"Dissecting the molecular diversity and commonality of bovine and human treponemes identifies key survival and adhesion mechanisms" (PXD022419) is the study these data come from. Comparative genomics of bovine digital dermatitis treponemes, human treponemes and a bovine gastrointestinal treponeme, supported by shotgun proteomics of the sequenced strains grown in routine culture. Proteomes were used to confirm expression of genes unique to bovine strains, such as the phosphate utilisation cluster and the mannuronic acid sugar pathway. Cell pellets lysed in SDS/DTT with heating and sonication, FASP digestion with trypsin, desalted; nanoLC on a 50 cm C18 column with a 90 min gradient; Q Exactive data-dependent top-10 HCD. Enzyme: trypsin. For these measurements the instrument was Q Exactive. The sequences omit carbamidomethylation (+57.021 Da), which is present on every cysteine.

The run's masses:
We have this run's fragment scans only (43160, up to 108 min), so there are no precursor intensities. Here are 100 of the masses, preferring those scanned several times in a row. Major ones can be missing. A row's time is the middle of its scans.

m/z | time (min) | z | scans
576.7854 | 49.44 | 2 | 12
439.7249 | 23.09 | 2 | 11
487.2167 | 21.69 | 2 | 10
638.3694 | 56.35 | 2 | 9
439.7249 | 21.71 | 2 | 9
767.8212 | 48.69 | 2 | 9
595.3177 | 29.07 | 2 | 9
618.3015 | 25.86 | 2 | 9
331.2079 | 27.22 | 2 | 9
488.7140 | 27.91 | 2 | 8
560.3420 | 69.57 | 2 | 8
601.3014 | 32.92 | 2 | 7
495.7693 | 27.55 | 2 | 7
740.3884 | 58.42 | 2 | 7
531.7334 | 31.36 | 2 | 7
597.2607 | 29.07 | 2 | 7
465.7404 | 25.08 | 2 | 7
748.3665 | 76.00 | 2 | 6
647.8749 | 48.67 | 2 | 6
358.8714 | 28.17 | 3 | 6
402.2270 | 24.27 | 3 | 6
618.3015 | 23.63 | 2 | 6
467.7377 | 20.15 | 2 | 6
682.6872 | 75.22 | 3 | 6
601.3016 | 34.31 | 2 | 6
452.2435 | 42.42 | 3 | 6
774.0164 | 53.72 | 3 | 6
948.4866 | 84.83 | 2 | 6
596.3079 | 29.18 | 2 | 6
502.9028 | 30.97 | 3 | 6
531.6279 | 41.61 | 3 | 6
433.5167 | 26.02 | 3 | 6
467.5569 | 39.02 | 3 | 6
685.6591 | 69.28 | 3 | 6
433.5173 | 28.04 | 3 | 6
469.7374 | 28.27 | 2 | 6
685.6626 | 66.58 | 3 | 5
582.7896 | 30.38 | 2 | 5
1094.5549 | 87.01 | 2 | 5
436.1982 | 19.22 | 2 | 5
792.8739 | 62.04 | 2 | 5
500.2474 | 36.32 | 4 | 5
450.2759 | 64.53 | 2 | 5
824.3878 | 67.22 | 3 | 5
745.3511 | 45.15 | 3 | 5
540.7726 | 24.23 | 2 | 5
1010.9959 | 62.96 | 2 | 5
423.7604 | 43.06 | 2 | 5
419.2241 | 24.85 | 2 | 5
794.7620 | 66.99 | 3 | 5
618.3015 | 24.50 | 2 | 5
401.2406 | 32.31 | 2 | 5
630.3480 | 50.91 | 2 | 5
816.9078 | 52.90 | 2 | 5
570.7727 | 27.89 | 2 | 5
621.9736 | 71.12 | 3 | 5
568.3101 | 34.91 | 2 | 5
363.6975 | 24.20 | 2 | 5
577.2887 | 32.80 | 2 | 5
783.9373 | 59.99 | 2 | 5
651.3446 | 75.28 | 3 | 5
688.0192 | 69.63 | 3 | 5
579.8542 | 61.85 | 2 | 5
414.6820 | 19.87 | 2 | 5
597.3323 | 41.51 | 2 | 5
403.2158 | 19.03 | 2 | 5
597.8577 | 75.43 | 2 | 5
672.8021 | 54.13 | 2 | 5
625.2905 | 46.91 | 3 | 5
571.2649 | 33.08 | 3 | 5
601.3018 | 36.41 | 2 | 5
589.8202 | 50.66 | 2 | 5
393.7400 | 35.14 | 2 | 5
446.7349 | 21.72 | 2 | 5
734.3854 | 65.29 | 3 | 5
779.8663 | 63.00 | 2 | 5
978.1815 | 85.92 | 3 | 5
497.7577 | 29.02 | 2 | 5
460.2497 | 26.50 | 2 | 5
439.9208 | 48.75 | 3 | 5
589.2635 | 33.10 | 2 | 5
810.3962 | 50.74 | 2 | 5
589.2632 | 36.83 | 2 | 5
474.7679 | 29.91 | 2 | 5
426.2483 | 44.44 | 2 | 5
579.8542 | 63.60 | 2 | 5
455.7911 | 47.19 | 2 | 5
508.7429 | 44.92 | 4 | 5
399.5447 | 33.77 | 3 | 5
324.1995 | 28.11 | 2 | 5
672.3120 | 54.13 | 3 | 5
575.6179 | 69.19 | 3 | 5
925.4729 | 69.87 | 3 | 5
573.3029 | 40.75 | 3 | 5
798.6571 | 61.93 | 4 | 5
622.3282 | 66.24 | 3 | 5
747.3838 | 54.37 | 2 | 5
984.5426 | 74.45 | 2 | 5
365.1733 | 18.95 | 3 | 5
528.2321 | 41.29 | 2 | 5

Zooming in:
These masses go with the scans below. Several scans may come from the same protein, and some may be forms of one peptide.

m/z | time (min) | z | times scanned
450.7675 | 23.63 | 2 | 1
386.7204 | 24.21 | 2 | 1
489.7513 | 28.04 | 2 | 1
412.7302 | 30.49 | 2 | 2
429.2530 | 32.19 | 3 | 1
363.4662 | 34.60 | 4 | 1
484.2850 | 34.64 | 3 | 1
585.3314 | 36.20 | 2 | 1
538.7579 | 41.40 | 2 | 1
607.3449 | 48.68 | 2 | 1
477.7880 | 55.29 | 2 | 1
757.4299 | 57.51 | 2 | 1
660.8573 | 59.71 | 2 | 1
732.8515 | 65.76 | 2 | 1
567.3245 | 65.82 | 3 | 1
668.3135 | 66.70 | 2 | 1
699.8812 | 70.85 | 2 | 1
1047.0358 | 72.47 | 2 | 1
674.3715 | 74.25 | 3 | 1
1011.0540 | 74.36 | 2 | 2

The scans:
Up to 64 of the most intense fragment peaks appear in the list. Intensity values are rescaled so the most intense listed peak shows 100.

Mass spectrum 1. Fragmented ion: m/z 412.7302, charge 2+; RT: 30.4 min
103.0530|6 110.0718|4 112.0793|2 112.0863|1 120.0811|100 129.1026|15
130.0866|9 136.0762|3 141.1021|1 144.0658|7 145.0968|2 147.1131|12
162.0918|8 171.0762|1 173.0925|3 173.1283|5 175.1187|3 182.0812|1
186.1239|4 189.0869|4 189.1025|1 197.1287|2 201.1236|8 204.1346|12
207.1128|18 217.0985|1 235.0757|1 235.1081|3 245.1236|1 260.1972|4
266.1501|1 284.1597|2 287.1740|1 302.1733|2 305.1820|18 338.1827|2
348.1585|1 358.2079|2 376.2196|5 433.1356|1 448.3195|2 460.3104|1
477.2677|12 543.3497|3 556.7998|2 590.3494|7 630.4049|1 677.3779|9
Best candidate: FSLTATGK (99%)
Annotated peaks:
- 120.0811: imm. F
- 129.1026: y1-H2O
- 130.0866: y1-NH3
- 145.0968: TA-CO internal
- 147.1131: y1
- 173.0925: TA internal
- 173.1283: SL-CO internal
- 186.1239: y2-H2O
- 201.1236: SL internal
- 204.1346: y2
- 207.1128: a2
- 217.0985: b2-H2O
- 235.1081: b2
- 284.1597: SLT-H2O internal
- 287.1740: y3-H2O
- 302.1733: SLT internal
- 305.1820: y3
- 358.2079: y4-H2O
- 376.2196: y4
- 477.2677: y5
- 590.3494: y6
- 677.3779: y7

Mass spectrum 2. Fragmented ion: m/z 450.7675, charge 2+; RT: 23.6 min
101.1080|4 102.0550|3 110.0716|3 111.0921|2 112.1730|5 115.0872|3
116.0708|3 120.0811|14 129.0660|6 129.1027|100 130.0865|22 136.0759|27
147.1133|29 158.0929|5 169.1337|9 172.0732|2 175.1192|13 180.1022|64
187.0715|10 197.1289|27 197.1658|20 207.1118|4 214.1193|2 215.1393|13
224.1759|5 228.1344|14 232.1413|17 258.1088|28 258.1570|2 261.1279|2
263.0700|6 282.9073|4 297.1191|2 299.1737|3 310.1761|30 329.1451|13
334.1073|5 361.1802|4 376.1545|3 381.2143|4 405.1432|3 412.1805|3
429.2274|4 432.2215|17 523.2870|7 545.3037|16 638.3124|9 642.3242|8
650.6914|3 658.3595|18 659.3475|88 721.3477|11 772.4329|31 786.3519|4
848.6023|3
Best candidate: KINLAEGR (99%)
Annotated peaks:
- 101.1080: a1
- 102.0550: imm. E
- 158.0929: y1-NH3
- 175.1192: y1
- 224.1759: b2-H2O
- 232.1413: y2
- 258.1088: AEG internal
- 299.1737: NLA internal
- 361.1802: y3
- 432.2215: y4
- 545.3037: y5
- 642.3242: y6-NH3
- 659.3475: y6
- 772.4329: y7
Likely also present: LM(ox)DAAAYK, charge 2, m/z 449.72; its peaks: y1 147.1133, b2 261.1279, y2 310.1761, b3 376.1545, y3 381.2143, y5 523.2870, y6 638.3124

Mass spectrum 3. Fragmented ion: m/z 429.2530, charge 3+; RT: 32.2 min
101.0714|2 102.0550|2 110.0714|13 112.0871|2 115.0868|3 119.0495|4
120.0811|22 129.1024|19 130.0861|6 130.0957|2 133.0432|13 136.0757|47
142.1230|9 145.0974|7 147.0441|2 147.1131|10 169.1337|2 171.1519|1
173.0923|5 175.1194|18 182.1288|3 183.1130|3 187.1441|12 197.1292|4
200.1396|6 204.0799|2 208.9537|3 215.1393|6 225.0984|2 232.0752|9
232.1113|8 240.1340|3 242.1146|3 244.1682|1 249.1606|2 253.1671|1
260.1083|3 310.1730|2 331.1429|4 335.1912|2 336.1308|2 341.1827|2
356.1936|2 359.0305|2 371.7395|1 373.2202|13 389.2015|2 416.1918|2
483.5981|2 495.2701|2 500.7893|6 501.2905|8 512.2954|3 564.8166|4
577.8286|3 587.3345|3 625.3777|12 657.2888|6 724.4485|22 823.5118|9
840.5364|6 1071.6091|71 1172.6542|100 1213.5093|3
Best candidate: ITACVVIRPTR (99%)
Annotated peaks:
- 112.0871: imm. R-NH3
- 133.0432: imm. C(cam)
- 145.0974: TA-CO internal
- 173.0923: TA internal
- 175.1194: y1
- 187.1441: a2
- 197.1292: b2-H2O
- 204.0799: AC-CO internal
- 215.1393: b2
- 232.0752: AC internal
- 232.1113: CV-CO internal
- 260.1083: CV internal
- 331.1429: ACV internal
- 356.1936: y3-NH3
- 373.2202: y3
- 500.7893: y8^2
- 512.2954: y4-NH3
- 577.8286: y10-H2O^2
- 625.3777: y5-NH3
- 724.4485: y6-NH3
- 823.5118: y7-NH3
- 840.5364: y7
- 1071.6091: y9
- 1172.6542: y10

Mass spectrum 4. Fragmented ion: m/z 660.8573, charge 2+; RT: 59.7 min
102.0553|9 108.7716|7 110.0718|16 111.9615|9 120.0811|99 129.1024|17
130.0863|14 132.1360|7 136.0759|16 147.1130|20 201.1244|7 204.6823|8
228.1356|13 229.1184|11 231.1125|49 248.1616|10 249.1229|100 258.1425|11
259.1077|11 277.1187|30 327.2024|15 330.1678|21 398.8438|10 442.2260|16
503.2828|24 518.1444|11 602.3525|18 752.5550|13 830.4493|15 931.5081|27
Best candidate: EFLTDIVNIEK (99%)
Annotated peaks:
- 102.0553: a1
- 120.0811: imm. F
- 129.1024: y1-H2O
- 130.0863: y1-NH3
- 147.1130: y1
- 201.1244: DI-CO internal
- 228.1356: NI internal
- 229.1184: DI internal
- 249.1229: a2
- 258.1425: y2-H2O
- 259.1077: b2-H2O
- 277.1187: b2
- 327.2024: IVN internal
- 330.1678: LTD internal
- 503.2828: y4
- 602.3525: y5
- 931.5081: y8

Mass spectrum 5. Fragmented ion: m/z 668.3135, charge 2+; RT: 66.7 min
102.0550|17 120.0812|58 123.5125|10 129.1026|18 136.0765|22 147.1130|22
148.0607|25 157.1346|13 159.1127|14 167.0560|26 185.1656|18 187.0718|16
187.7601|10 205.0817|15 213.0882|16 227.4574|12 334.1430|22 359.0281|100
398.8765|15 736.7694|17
Best candidate: none found

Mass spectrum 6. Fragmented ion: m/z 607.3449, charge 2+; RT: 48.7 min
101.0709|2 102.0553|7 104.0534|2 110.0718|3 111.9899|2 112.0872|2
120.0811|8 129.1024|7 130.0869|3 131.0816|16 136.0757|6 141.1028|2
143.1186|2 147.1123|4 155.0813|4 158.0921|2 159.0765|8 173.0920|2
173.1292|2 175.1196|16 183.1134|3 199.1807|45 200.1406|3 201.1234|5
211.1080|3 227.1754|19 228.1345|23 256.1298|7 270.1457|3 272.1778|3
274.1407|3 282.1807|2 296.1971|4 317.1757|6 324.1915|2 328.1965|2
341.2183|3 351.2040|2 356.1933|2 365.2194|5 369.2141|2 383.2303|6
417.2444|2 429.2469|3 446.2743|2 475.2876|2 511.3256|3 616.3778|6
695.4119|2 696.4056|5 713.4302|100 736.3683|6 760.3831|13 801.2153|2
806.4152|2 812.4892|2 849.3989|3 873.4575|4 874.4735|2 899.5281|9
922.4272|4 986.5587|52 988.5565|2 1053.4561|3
Best candidate: LNLLGLNAEEK (98%)
Annotated peaks:
- 102.0553: imm. E
- 129.1024: y1-H2O
- 130.0869: y1-NH3
- 147.1123: y1
- 200.1406: a2
- 211.1080: b2-NH3
- 228.1345: b2
- 324.1915: b3-NH3
- 341.2183: b3
- 356.1933: GLNA internal
- 511.3256: b5
- 760.3831: y7
- 873.4575: y8
- 986.5587: y9
Likely also present: LISSVPGLTGIR, charge 2, m/z 606.87; its peaks: y1 175.1196, b2 227.1754, y4 446.2743, y6 616.3778, y7 713.4302, y9 899.5281

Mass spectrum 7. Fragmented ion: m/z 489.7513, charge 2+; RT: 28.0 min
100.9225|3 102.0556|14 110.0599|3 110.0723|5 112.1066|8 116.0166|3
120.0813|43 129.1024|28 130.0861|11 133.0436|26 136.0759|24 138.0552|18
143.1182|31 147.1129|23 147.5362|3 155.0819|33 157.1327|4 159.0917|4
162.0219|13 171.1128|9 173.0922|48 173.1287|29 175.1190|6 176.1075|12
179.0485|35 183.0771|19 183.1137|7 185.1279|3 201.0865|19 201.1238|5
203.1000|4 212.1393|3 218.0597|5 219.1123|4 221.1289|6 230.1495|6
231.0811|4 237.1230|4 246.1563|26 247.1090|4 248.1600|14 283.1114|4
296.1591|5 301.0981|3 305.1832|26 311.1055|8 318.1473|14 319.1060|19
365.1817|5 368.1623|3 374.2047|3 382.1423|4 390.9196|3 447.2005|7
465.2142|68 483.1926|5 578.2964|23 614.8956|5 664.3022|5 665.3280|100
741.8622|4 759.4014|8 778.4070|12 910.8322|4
Best candidate: EALSICGTK (99%)
Annotated peaks:
- 102.0556: a1
- 129.1024: y1-H2O
- 130.0861: y1-NH3
- 133.0436: imm. C(cam)
- 147.1129: y1
- 157.1327: AL-CO internal
- 173.0922: a2
- 173.1287: LS-CO internal
- 183.0771: b2-H2O
- 183.1137: LS-H2O internal
- 185.1279: AL internal
- 201.0865: b2
- 201.1238: LS internal
- 218.0597: CG internal
- 230.1495: y2-H2O
- 248.1600: y2
- 296.1591: b3-H2O
- 301.0981: CGT-H2O internal
- 305.1832: y3
- 319.1060: CGT internal
- 447.2005: y4-H2O
- 465.2142: y4
- 578.2964: y5
- 665.3280: y6
- 778.4070: y7

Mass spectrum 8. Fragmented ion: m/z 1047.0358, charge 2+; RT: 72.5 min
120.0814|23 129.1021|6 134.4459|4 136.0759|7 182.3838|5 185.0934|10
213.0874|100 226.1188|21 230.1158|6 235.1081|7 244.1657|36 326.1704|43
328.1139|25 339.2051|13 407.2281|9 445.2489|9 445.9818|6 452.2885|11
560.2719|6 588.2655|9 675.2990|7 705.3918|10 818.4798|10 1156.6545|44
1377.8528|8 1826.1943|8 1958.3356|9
Best candidate: FDPDLFSDPQIIINAYPK (90%)
Annotated peaks:
- 120.0814: imm. F
- 129.1021: y1-H2O
- 136.0759: imm. Y
- 235.1081: a2
- 244.1657: y2
- 326.1704: PDL internal
- 328.1139: DPD internal
- 339.2051: PQI internal
- 407.2281: y3
- 452.2885: PQII internal
- 560.2719: a5
- 588.2655: b5
- 675.2990: PDLFSD internal
- 705.3918: y6
- 818.4798: y7

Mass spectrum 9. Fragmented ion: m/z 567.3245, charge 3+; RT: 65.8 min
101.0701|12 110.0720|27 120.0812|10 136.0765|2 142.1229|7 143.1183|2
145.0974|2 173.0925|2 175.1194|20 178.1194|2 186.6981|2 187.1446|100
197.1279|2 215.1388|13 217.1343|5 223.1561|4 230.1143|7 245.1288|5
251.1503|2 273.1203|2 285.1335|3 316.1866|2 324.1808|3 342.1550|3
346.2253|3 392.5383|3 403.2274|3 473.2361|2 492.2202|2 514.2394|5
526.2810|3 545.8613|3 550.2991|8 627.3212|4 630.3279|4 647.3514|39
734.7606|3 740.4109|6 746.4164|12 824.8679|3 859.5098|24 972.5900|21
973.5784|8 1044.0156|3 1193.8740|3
Best candidate: TLTAGFHILVPFIDR (99%)
Annotated peaks:
- 110.0720: imm. H
- 120.0812: imm. F
- 145.0974: TA-CO internal
- 173.0925: TA internal
- 175.1194: y1
- 187.1446: a2
- 197.1279: b2-H2O
- 215.1388: b2
- 217.1343: PF-CO internal
- 223.1561: HI-CO internal
- 230.1143: TAG internal
- 245.1288: PF internal
- 251.1503: HI internal
- 273.1203: y2-NH3
- 285.1335: FH internal
- 316.1866: b3
- 324.1808: y5^2
- 342.1550: GFH internal
- 403.2274: y3
- 473.2361: PFID internal
- 550.2991: y4
- 630.3279: y5-NH3
- 647.3514: y5
- 746.4164: y6
- 859.5098: y7
- 972.5900: y8

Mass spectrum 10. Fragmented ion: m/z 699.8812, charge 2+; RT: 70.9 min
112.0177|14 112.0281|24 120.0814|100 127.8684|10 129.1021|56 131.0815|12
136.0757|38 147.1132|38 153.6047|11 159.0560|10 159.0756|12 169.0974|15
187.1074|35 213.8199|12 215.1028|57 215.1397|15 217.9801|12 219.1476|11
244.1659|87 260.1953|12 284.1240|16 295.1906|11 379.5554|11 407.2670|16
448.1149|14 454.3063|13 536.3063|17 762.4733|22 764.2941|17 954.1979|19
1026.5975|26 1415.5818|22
Best candidate: VDSATYLLEFLK (99%)
Annotated peaks:
- 120.0814: imm. F
- 129.1021: y1-H2O
- 131.0815: SA-CO internal
- 136.0757: imm. Y
- 147.1132: y1
- 159.0756: SA internal
- 187.1074: a2
- 215.1028: b2
- 260.1953: y2
- 284.1240: b3-H2O
- 407.2670: y3
- 536.3063: y4
- 762.4733: y6
- 1026.5975: y8

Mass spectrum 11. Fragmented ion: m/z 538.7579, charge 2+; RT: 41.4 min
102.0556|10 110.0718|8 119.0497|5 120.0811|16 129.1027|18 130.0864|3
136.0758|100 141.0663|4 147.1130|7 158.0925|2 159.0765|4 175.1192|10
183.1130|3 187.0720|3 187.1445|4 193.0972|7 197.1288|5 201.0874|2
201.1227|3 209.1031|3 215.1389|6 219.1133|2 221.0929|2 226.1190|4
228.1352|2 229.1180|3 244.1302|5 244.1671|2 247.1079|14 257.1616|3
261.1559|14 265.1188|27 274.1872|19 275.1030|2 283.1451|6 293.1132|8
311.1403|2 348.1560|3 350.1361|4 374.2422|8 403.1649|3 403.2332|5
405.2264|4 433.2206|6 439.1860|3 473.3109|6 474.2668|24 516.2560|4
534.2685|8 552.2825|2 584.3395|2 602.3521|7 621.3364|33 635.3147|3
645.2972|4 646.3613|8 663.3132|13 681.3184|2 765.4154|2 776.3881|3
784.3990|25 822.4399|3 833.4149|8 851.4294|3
Best candidate: YEYMKTNK (50%)
Annotated peaks:
- 102.0556: imm. E
- 129.1027: y1-H2O
- 130.0864: y1-NH3
- 136.0758: imm. Y
- 147.1130: y1
- 244.1302: y2-NH3
- 261.1559: y2
- 265.1188: a2
- 275.1030: b2-H2O
- 293.1132: b2
- 621.3364: y5
- 784.3990: y6
Likely also present: ELAHTELGYEVLNK, charge 3, m/z 539.28; its peaks: y3 374.2422, y4 473.3109, y5 602.3521, b6 681.3184, y6 765.4154, y7 822.4399, b8 851.4294

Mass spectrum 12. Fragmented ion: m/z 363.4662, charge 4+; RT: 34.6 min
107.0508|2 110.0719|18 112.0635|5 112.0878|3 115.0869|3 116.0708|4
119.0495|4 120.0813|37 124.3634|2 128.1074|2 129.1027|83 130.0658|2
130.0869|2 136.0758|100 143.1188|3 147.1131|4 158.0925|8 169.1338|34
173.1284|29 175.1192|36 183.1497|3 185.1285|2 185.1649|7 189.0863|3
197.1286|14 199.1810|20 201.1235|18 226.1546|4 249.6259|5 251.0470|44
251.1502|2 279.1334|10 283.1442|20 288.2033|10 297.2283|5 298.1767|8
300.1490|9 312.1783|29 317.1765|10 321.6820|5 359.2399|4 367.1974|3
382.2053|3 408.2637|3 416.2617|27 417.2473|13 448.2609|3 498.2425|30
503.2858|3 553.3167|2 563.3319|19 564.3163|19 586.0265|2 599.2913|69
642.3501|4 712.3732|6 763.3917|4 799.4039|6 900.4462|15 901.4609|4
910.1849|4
Best candidate: LIKPVTSITGEHR (99%)
Annotated peaks:
- 110.0719: imm. H
- 112.0878: imm. R-NH3
- 158.0925: y1-NH3
- 169.1338: b3-H2O^2
- 175.1192: y1
- 199.1810: a2
- 249.6259: y4^2
- 298.1767: PVT internal
- 300.1490: y5^2
- 312.1783: y2
- 498.2425: y4
- 599.2913: y5
- 712.3732: y6
- 799.4039: y7
- 900.4462: y8

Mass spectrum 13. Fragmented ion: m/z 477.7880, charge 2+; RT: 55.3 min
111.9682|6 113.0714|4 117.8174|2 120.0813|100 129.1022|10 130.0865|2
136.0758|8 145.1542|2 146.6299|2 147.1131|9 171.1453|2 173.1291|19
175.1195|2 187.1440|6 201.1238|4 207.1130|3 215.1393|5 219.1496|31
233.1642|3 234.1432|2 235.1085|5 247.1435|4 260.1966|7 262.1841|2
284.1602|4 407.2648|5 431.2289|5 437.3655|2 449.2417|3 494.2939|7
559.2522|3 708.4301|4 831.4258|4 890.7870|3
Best candidate: FVTLSFLK (99%)
Annotated peaks:
- 120.0813: imm. F
- 129.1022: y1-H2O
- 130.0865: y1-NH3
- 147.1131: y1
- 173.1291: VT-CO internal
- 187.1440: TL-CO internal
- 201.1238: VT internal
- 207.1130: SF-CO internal
- 215.1393: TL internal
- 219.1496: a2
- 235.1085: SF internal
- 247.1435: b2
- 260.1966: y2
- 407.2648: y3
- 449.2417: TLSF internal
- 494.2939: y4
- 708.4301: y6

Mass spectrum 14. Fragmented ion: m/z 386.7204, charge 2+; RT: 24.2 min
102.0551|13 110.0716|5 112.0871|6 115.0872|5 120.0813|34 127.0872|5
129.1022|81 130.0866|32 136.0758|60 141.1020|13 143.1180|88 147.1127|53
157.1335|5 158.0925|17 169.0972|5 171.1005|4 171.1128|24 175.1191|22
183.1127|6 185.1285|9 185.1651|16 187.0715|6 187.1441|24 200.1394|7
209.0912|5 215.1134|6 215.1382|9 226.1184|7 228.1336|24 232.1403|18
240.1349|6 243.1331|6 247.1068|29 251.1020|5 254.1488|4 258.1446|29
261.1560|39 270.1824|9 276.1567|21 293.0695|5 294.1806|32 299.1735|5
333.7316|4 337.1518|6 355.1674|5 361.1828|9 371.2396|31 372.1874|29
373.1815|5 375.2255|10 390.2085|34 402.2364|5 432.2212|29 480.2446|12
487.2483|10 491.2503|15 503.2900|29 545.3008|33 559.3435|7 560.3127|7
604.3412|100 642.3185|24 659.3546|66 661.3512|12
Against scan 2, this peptide measures about 128.09 Da lighter. The peaks in common include that scan's y1, y2, y3, y4, y5 and y6.
Best candidate: INLAEGR (95%)
Annotated peaks:
- 102.0551: imm. E
- 112.0871: imm. R-NH3
- 158.0925: y1-NH3
- 175.1191: y1
- 200.1394: a2
- 215.1134: y2-NH3
- 228.1336: b2
- 232.1403: y2
- 361.1828: y3
- 432.2212: y4
- 545.3008: y5
- 642.3185: y6-NH3
- 659.3546: y6

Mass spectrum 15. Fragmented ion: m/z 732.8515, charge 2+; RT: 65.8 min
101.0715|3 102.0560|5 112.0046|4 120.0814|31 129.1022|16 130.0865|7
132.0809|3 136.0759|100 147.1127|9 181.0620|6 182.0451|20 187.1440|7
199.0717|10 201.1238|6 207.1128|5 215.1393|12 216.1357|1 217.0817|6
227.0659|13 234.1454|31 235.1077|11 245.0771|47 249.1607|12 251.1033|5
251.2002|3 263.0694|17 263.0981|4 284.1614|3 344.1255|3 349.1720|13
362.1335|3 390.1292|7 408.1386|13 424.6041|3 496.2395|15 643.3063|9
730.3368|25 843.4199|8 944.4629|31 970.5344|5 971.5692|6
Best candidate: EDYITLSFFDSK (99%)
Annotated peaks:
- 102.0560: a1
- 120.0814: imm. F
- 129.1022: y1-H2O
- 130.0865: y1-NH3
- 136.0759: imm. Y
- 147.1127: y1
- 187.1440: IT-CO internal
- 201.1238: LS internal
- 207.1128: SF-CO internal
- 215.1393: IT internal
- 216.1357: y2-H2O
- 217.0817: a2
- 227.0659: b2-H2O
- 234.1454: y2
- 235.1077: SF internal
- 245.0771: b2
- 349.1720: y3
- 390.1292: b3-H2O
- 408.1386: b3
- 496.2395: y4
- 643.3063: y5
- 730.3368: y6
- 843.4199: y7
- 944.4629: y8

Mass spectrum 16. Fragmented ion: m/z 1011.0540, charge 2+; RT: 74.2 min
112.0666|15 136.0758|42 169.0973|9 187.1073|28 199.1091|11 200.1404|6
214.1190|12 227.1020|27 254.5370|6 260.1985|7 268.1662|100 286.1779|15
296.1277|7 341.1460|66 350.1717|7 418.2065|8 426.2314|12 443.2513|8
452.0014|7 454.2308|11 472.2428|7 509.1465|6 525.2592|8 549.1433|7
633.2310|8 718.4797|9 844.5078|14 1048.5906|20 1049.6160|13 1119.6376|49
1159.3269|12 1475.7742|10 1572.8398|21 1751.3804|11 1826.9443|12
Best candidate: VSVYPENIAGFAALTDIIK (90%)
Annotated peaks:
- 136.0758: imm. Y
- 169.0973: b2-H2O
- 187.1073: b2
- 199.1091: PE-CO internal
- 227.1020: PE internal
- 260.1985: y2
- 268.1662: b3-H2O
- 286.1779: b3
- 341.1460: PEN internal
- 350.1717: SVY internal
- 443.2513: LTDI internal
- 454.2308: PENI internal
- 844.5078: y8
- 1048.5906: y10
- 1119.6376: y11
- 1572.8398: y15

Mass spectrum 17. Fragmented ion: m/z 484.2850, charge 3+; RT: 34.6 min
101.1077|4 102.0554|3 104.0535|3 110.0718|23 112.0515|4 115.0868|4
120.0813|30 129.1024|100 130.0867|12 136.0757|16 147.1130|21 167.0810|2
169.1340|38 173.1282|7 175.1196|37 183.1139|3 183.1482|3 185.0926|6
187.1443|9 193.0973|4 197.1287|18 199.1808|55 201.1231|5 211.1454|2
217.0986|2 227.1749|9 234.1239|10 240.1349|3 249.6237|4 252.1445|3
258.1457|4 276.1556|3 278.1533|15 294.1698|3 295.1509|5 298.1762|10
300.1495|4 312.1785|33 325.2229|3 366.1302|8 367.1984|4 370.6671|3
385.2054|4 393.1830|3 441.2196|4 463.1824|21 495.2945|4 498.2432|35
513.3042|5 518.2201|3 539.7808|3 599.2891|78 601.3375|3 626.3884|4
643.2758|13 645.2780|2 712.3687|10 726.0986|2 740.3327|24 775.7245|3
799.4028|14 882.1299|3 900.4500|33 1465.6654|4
Same neutral mass as scan 12, in a different charge state and at about the same time. Recurring here: that scan's y2, y4, y4^2, y5, y5^2, y6, y7 and y8.
Best candidate: LIKPVTSITGEHR (99%)
Annotated peaks:
- 101.1077: imm. K
- 102.0554: imm. E
- 110.0718: imm. H
- 169.1340: b3-H2O^2
- 173.1282: VT-CO internal
- 175.1196: y1
- 183.1139: VT-H2O internal
- 197.1287: PV internal
- 199.1808: a2
- 201.1231: VT internal
- 227.1749: b2
- 249.6237: y4^2
- 295.1509: y2-NH3
- 298.1762: PVT internal
- 300.1495: y5^2
- 312.1785: y2
- 325.2229: KPV internal
- 385.2054: PVTS internal
- 441.2196: y3
- 498.2432: y4
- 539.7808: y10-H2O^2
- 599.2891: y5
- 712.3687: y6
- 799.4028: y7
- 900.4500: y8

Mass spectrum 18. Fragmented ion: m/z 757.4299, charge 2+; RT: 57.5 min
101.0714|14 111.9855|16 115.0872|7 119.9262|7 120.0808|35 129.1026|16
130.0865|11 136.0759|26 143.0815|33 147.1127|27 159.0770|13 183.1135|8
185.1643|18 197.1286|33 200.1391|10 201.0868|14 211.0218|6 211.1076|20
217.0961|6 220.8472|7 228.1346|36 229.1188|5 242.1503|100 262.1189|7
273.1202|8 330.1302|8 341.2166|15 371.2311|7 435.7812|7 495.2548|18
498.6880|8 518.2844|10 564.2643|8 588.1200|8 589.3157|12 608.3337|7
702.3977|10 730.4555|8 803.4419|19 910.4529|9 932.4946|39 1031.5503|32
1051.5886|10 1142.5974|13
Best candidate: AAVIQVETIAEELK (99%)
Annotated peaks:
- 101.0714: imm. Q
- 115.0872: a2
- 129.1026: y1-H2O
- 130.0865: y1-NH3
- 143.0815: b2
- 147.1127: y1
- 200.1391: QV-CO internal
- 201.0868: AE internal
- 211.1076: VE-H2O internal
- 228.1346: QV internal
- 229.1188: VE internal
- 242.1503: b3
- 330.1302: AEE internal
- 341.2166: VIQ internal
- 371.2311: y3-H2O
- 518.2844: y4
- 589.3157: y5
- 702.3977: y6
- 803.4419: y7
- 932.4946: y8
- 1031.5503: y9
- 1142.5974: y10-NH3

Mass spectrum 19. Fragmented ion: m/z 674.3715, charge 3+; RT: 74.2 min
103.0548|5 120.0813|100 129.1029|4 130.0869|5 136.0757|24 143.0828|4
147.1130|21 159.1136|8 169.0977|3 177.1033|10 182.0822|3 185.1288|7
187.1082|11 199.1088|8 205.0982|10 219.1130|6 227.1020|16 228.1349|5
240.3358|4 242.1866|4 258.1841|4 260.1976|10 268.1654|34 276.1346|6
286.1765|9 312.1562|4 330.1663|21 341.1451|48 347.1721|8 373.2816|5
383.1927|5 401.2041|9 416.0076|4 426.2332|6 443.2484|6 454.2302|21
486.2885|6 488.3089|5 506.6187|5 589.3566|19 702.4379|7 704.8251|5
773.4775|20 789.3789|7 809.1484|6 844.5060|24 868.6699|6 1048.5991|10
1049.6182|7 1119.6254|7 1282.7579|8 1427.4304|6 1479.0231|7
The same neutral mass as scan 16, at another charge and at about the same time. The peaks in common include that scan's b2, b3, y2 and y10.
Best candidate: VSVYPENIAGFAALTDIIK (99%)
Annotated peaks:
- 120.0813: imm. F
- 129.1029: y1-H2O
- 130.0869: y1-NH3
- 136.0757: imm. Y
- 143.0828: AA internal
- 147.1130: y1
- 159.1136: a2
- 169.0977: b2-H2O
- 177.1033: GF-CO internal
- 185.1288: IA internal
- 187.1082: b2
- 199.1088: PE-CO internal
- 205.0982: GF internal
- 219.1130: FA internal
- 227.1020: PE internal
- 228.1349: NI internal
- 242.1866: y2-H2O
- 258.1841: a3
- 260.1976: y2
- 268.1654: b3-H2O
- 276.1346: AGF internal
- 286.1765: b3
- 312.1562: LTD-H2O internal
- 330.1663: LTD internal
- 341.1451: PEN internal
- 347.1721: AGFA internal
- 373.2816: y3
- 401.2041: ALTD internal
- 443.2484: LTDI internal
- 454.2302: PENI internal
- 488.3089: y4
- 589.3566: y5
- 702.4379: y6
- 773.4775: y7
- 789.3789: b7
- 1048.5991: y10

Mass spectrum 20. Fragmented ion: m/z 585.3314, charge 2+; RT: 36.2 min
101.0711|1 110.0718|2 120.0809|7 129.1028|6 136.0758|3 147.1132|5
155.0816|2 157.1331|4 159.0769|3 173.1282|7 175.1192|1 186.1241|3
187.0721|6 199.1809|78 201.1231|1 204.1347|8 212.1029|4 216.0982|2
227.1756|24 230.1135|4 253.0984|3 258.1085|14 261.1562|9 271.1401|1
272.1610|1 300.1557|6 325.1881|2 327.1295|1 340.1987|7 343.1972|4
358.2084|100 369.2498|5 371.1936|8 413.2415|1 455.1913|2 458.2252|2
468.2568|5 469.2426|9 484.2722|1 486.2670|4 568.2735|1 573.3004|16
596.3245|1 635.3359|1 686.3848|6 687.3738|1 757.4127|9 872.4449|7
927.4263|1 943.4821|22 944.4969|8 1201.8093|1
Best candidate: LIADALSQPGGK (99%)
Annotated peaks:
- 101.0711: imm. Q
- 129.1028: y1-H2O
- 147.1132: y1
- 155.0816: PG internal
- 159.0769: AD-CO internal
- 173.1282: LS-CO internal
- 186.1241: y2-H2O
- 187.0721: AD internal
- 199.1809: a2
- 201.1231: LS internal
- 204.1347: y2
- 212.1029: PGG internal
- 216.0982: SQ internal
- 227.1756: b2
- 258.1085: ADA internal
- 261.1562: y3
- 272.1610: ALS internal
- 300.1557: IAD internal
- 340.1987: y4-H2O
- 358.2084: y4
- 371.1936: IADA internal
- 413.2415: b4
- 469.2426: y5-NH3
- 484.2722: b5
- 486.2670: y5
- 573.3004: y6
- 686.3848: y7
- 872.4449: y9
- 943.4821: y10

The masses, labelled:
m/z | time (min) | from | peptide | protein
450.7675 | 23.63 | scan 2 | KINLAEGR | Band 7 protein (S5ZT26)
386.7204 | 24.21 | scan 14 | INLAEGR | Band 7 protein (S5ZT26)
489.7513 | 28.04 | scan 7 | EALSICGTK | Flavin reductase like domain-containing protein (S6A969)
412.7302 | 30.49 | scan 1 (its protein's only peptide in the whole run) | FSLTATGK | rpmI (rests on one peptide)
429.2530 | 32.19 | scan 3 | ITACVVIRPTR | Flavin reductase like domain-containing protein (S6A969)
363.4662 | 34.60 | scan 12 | LIKPVTSITGEHR | Flavin reductase like domain-containing protein (S6A969)
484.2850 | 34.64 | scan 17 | LIKPVTSITGEHR | Flavin reductase like domain-containing protein (S6A969)
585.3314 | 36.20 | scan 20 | LIADALSQPGGK | Band 7 protein (S5ZT26)
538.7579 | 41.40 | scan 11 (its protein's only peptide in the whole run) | YEYMKTNK (only a guess) | Transposase (A0A1I3IB03), if the peptide is right (rests on one peptide)
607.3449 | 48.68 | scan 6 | LNLLGLNAEEK | ispG
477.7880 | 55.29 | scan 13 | FVTLSFLK | diguanylate cyclase (S6A2C8)
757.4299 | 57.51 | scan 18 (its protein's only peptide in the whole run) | AAVIQVETIAEELK | ruvA (rests on one peptide)
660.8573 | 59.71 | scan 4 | EFLTDIVNIEK | diguanylate cyclase (S6A2C8)
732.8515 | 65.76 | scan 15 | EDYITLSFFDSK | Flavin reductase like domain-containing protein (S6A969)
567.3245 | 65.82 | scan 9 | TLTAGFHILVPFIDR | Band 7 protein (S5ZT26)
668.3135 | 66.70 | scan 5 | unlabelled | -
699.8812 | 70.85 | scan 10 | VDSATYLLEFLK | diguanylate cyclase (S6A2C8)
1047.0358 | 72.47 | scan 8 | FDPDLFSDPQIIINAYPK | Flavin reductase like domain-containing protein (S6A969)
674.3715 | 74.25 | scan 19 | VSVYPENIAGFAALTDIIK | Band 7 protein (S5ZT26)
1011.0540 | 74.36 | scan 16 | VSVYPENIAGFAALTDIIK | Band 7 protein (S5ZT26)

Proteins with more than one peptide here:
- Scans 2, 9, 14, 16, 19 and 20: 5 peptides of Band 7 protein (TPE_0774, S5ZT26, Treponema pedis). These scans cover residues 39-53, 217-224, 241-252 and 276-294 of its 309 residues.
- Scans 3, 7, 8, 12, 15 and 17: 5 peptides of Flavin reductase like domain-containing protein (TPE_2582, S6A969, Treponema pedis). These scans cover residues 17-29, 62-72, 81-92, 98-106 and 148-165 of its 183 residues.
- Scans 4, 10 and 13: 3 peptides of diguanylate cyclase (TPE_2786, S6A2C8, Treponema pedis). These scans cover residues 99-110, 810-817 and 1273-1283 of its 1767 residues.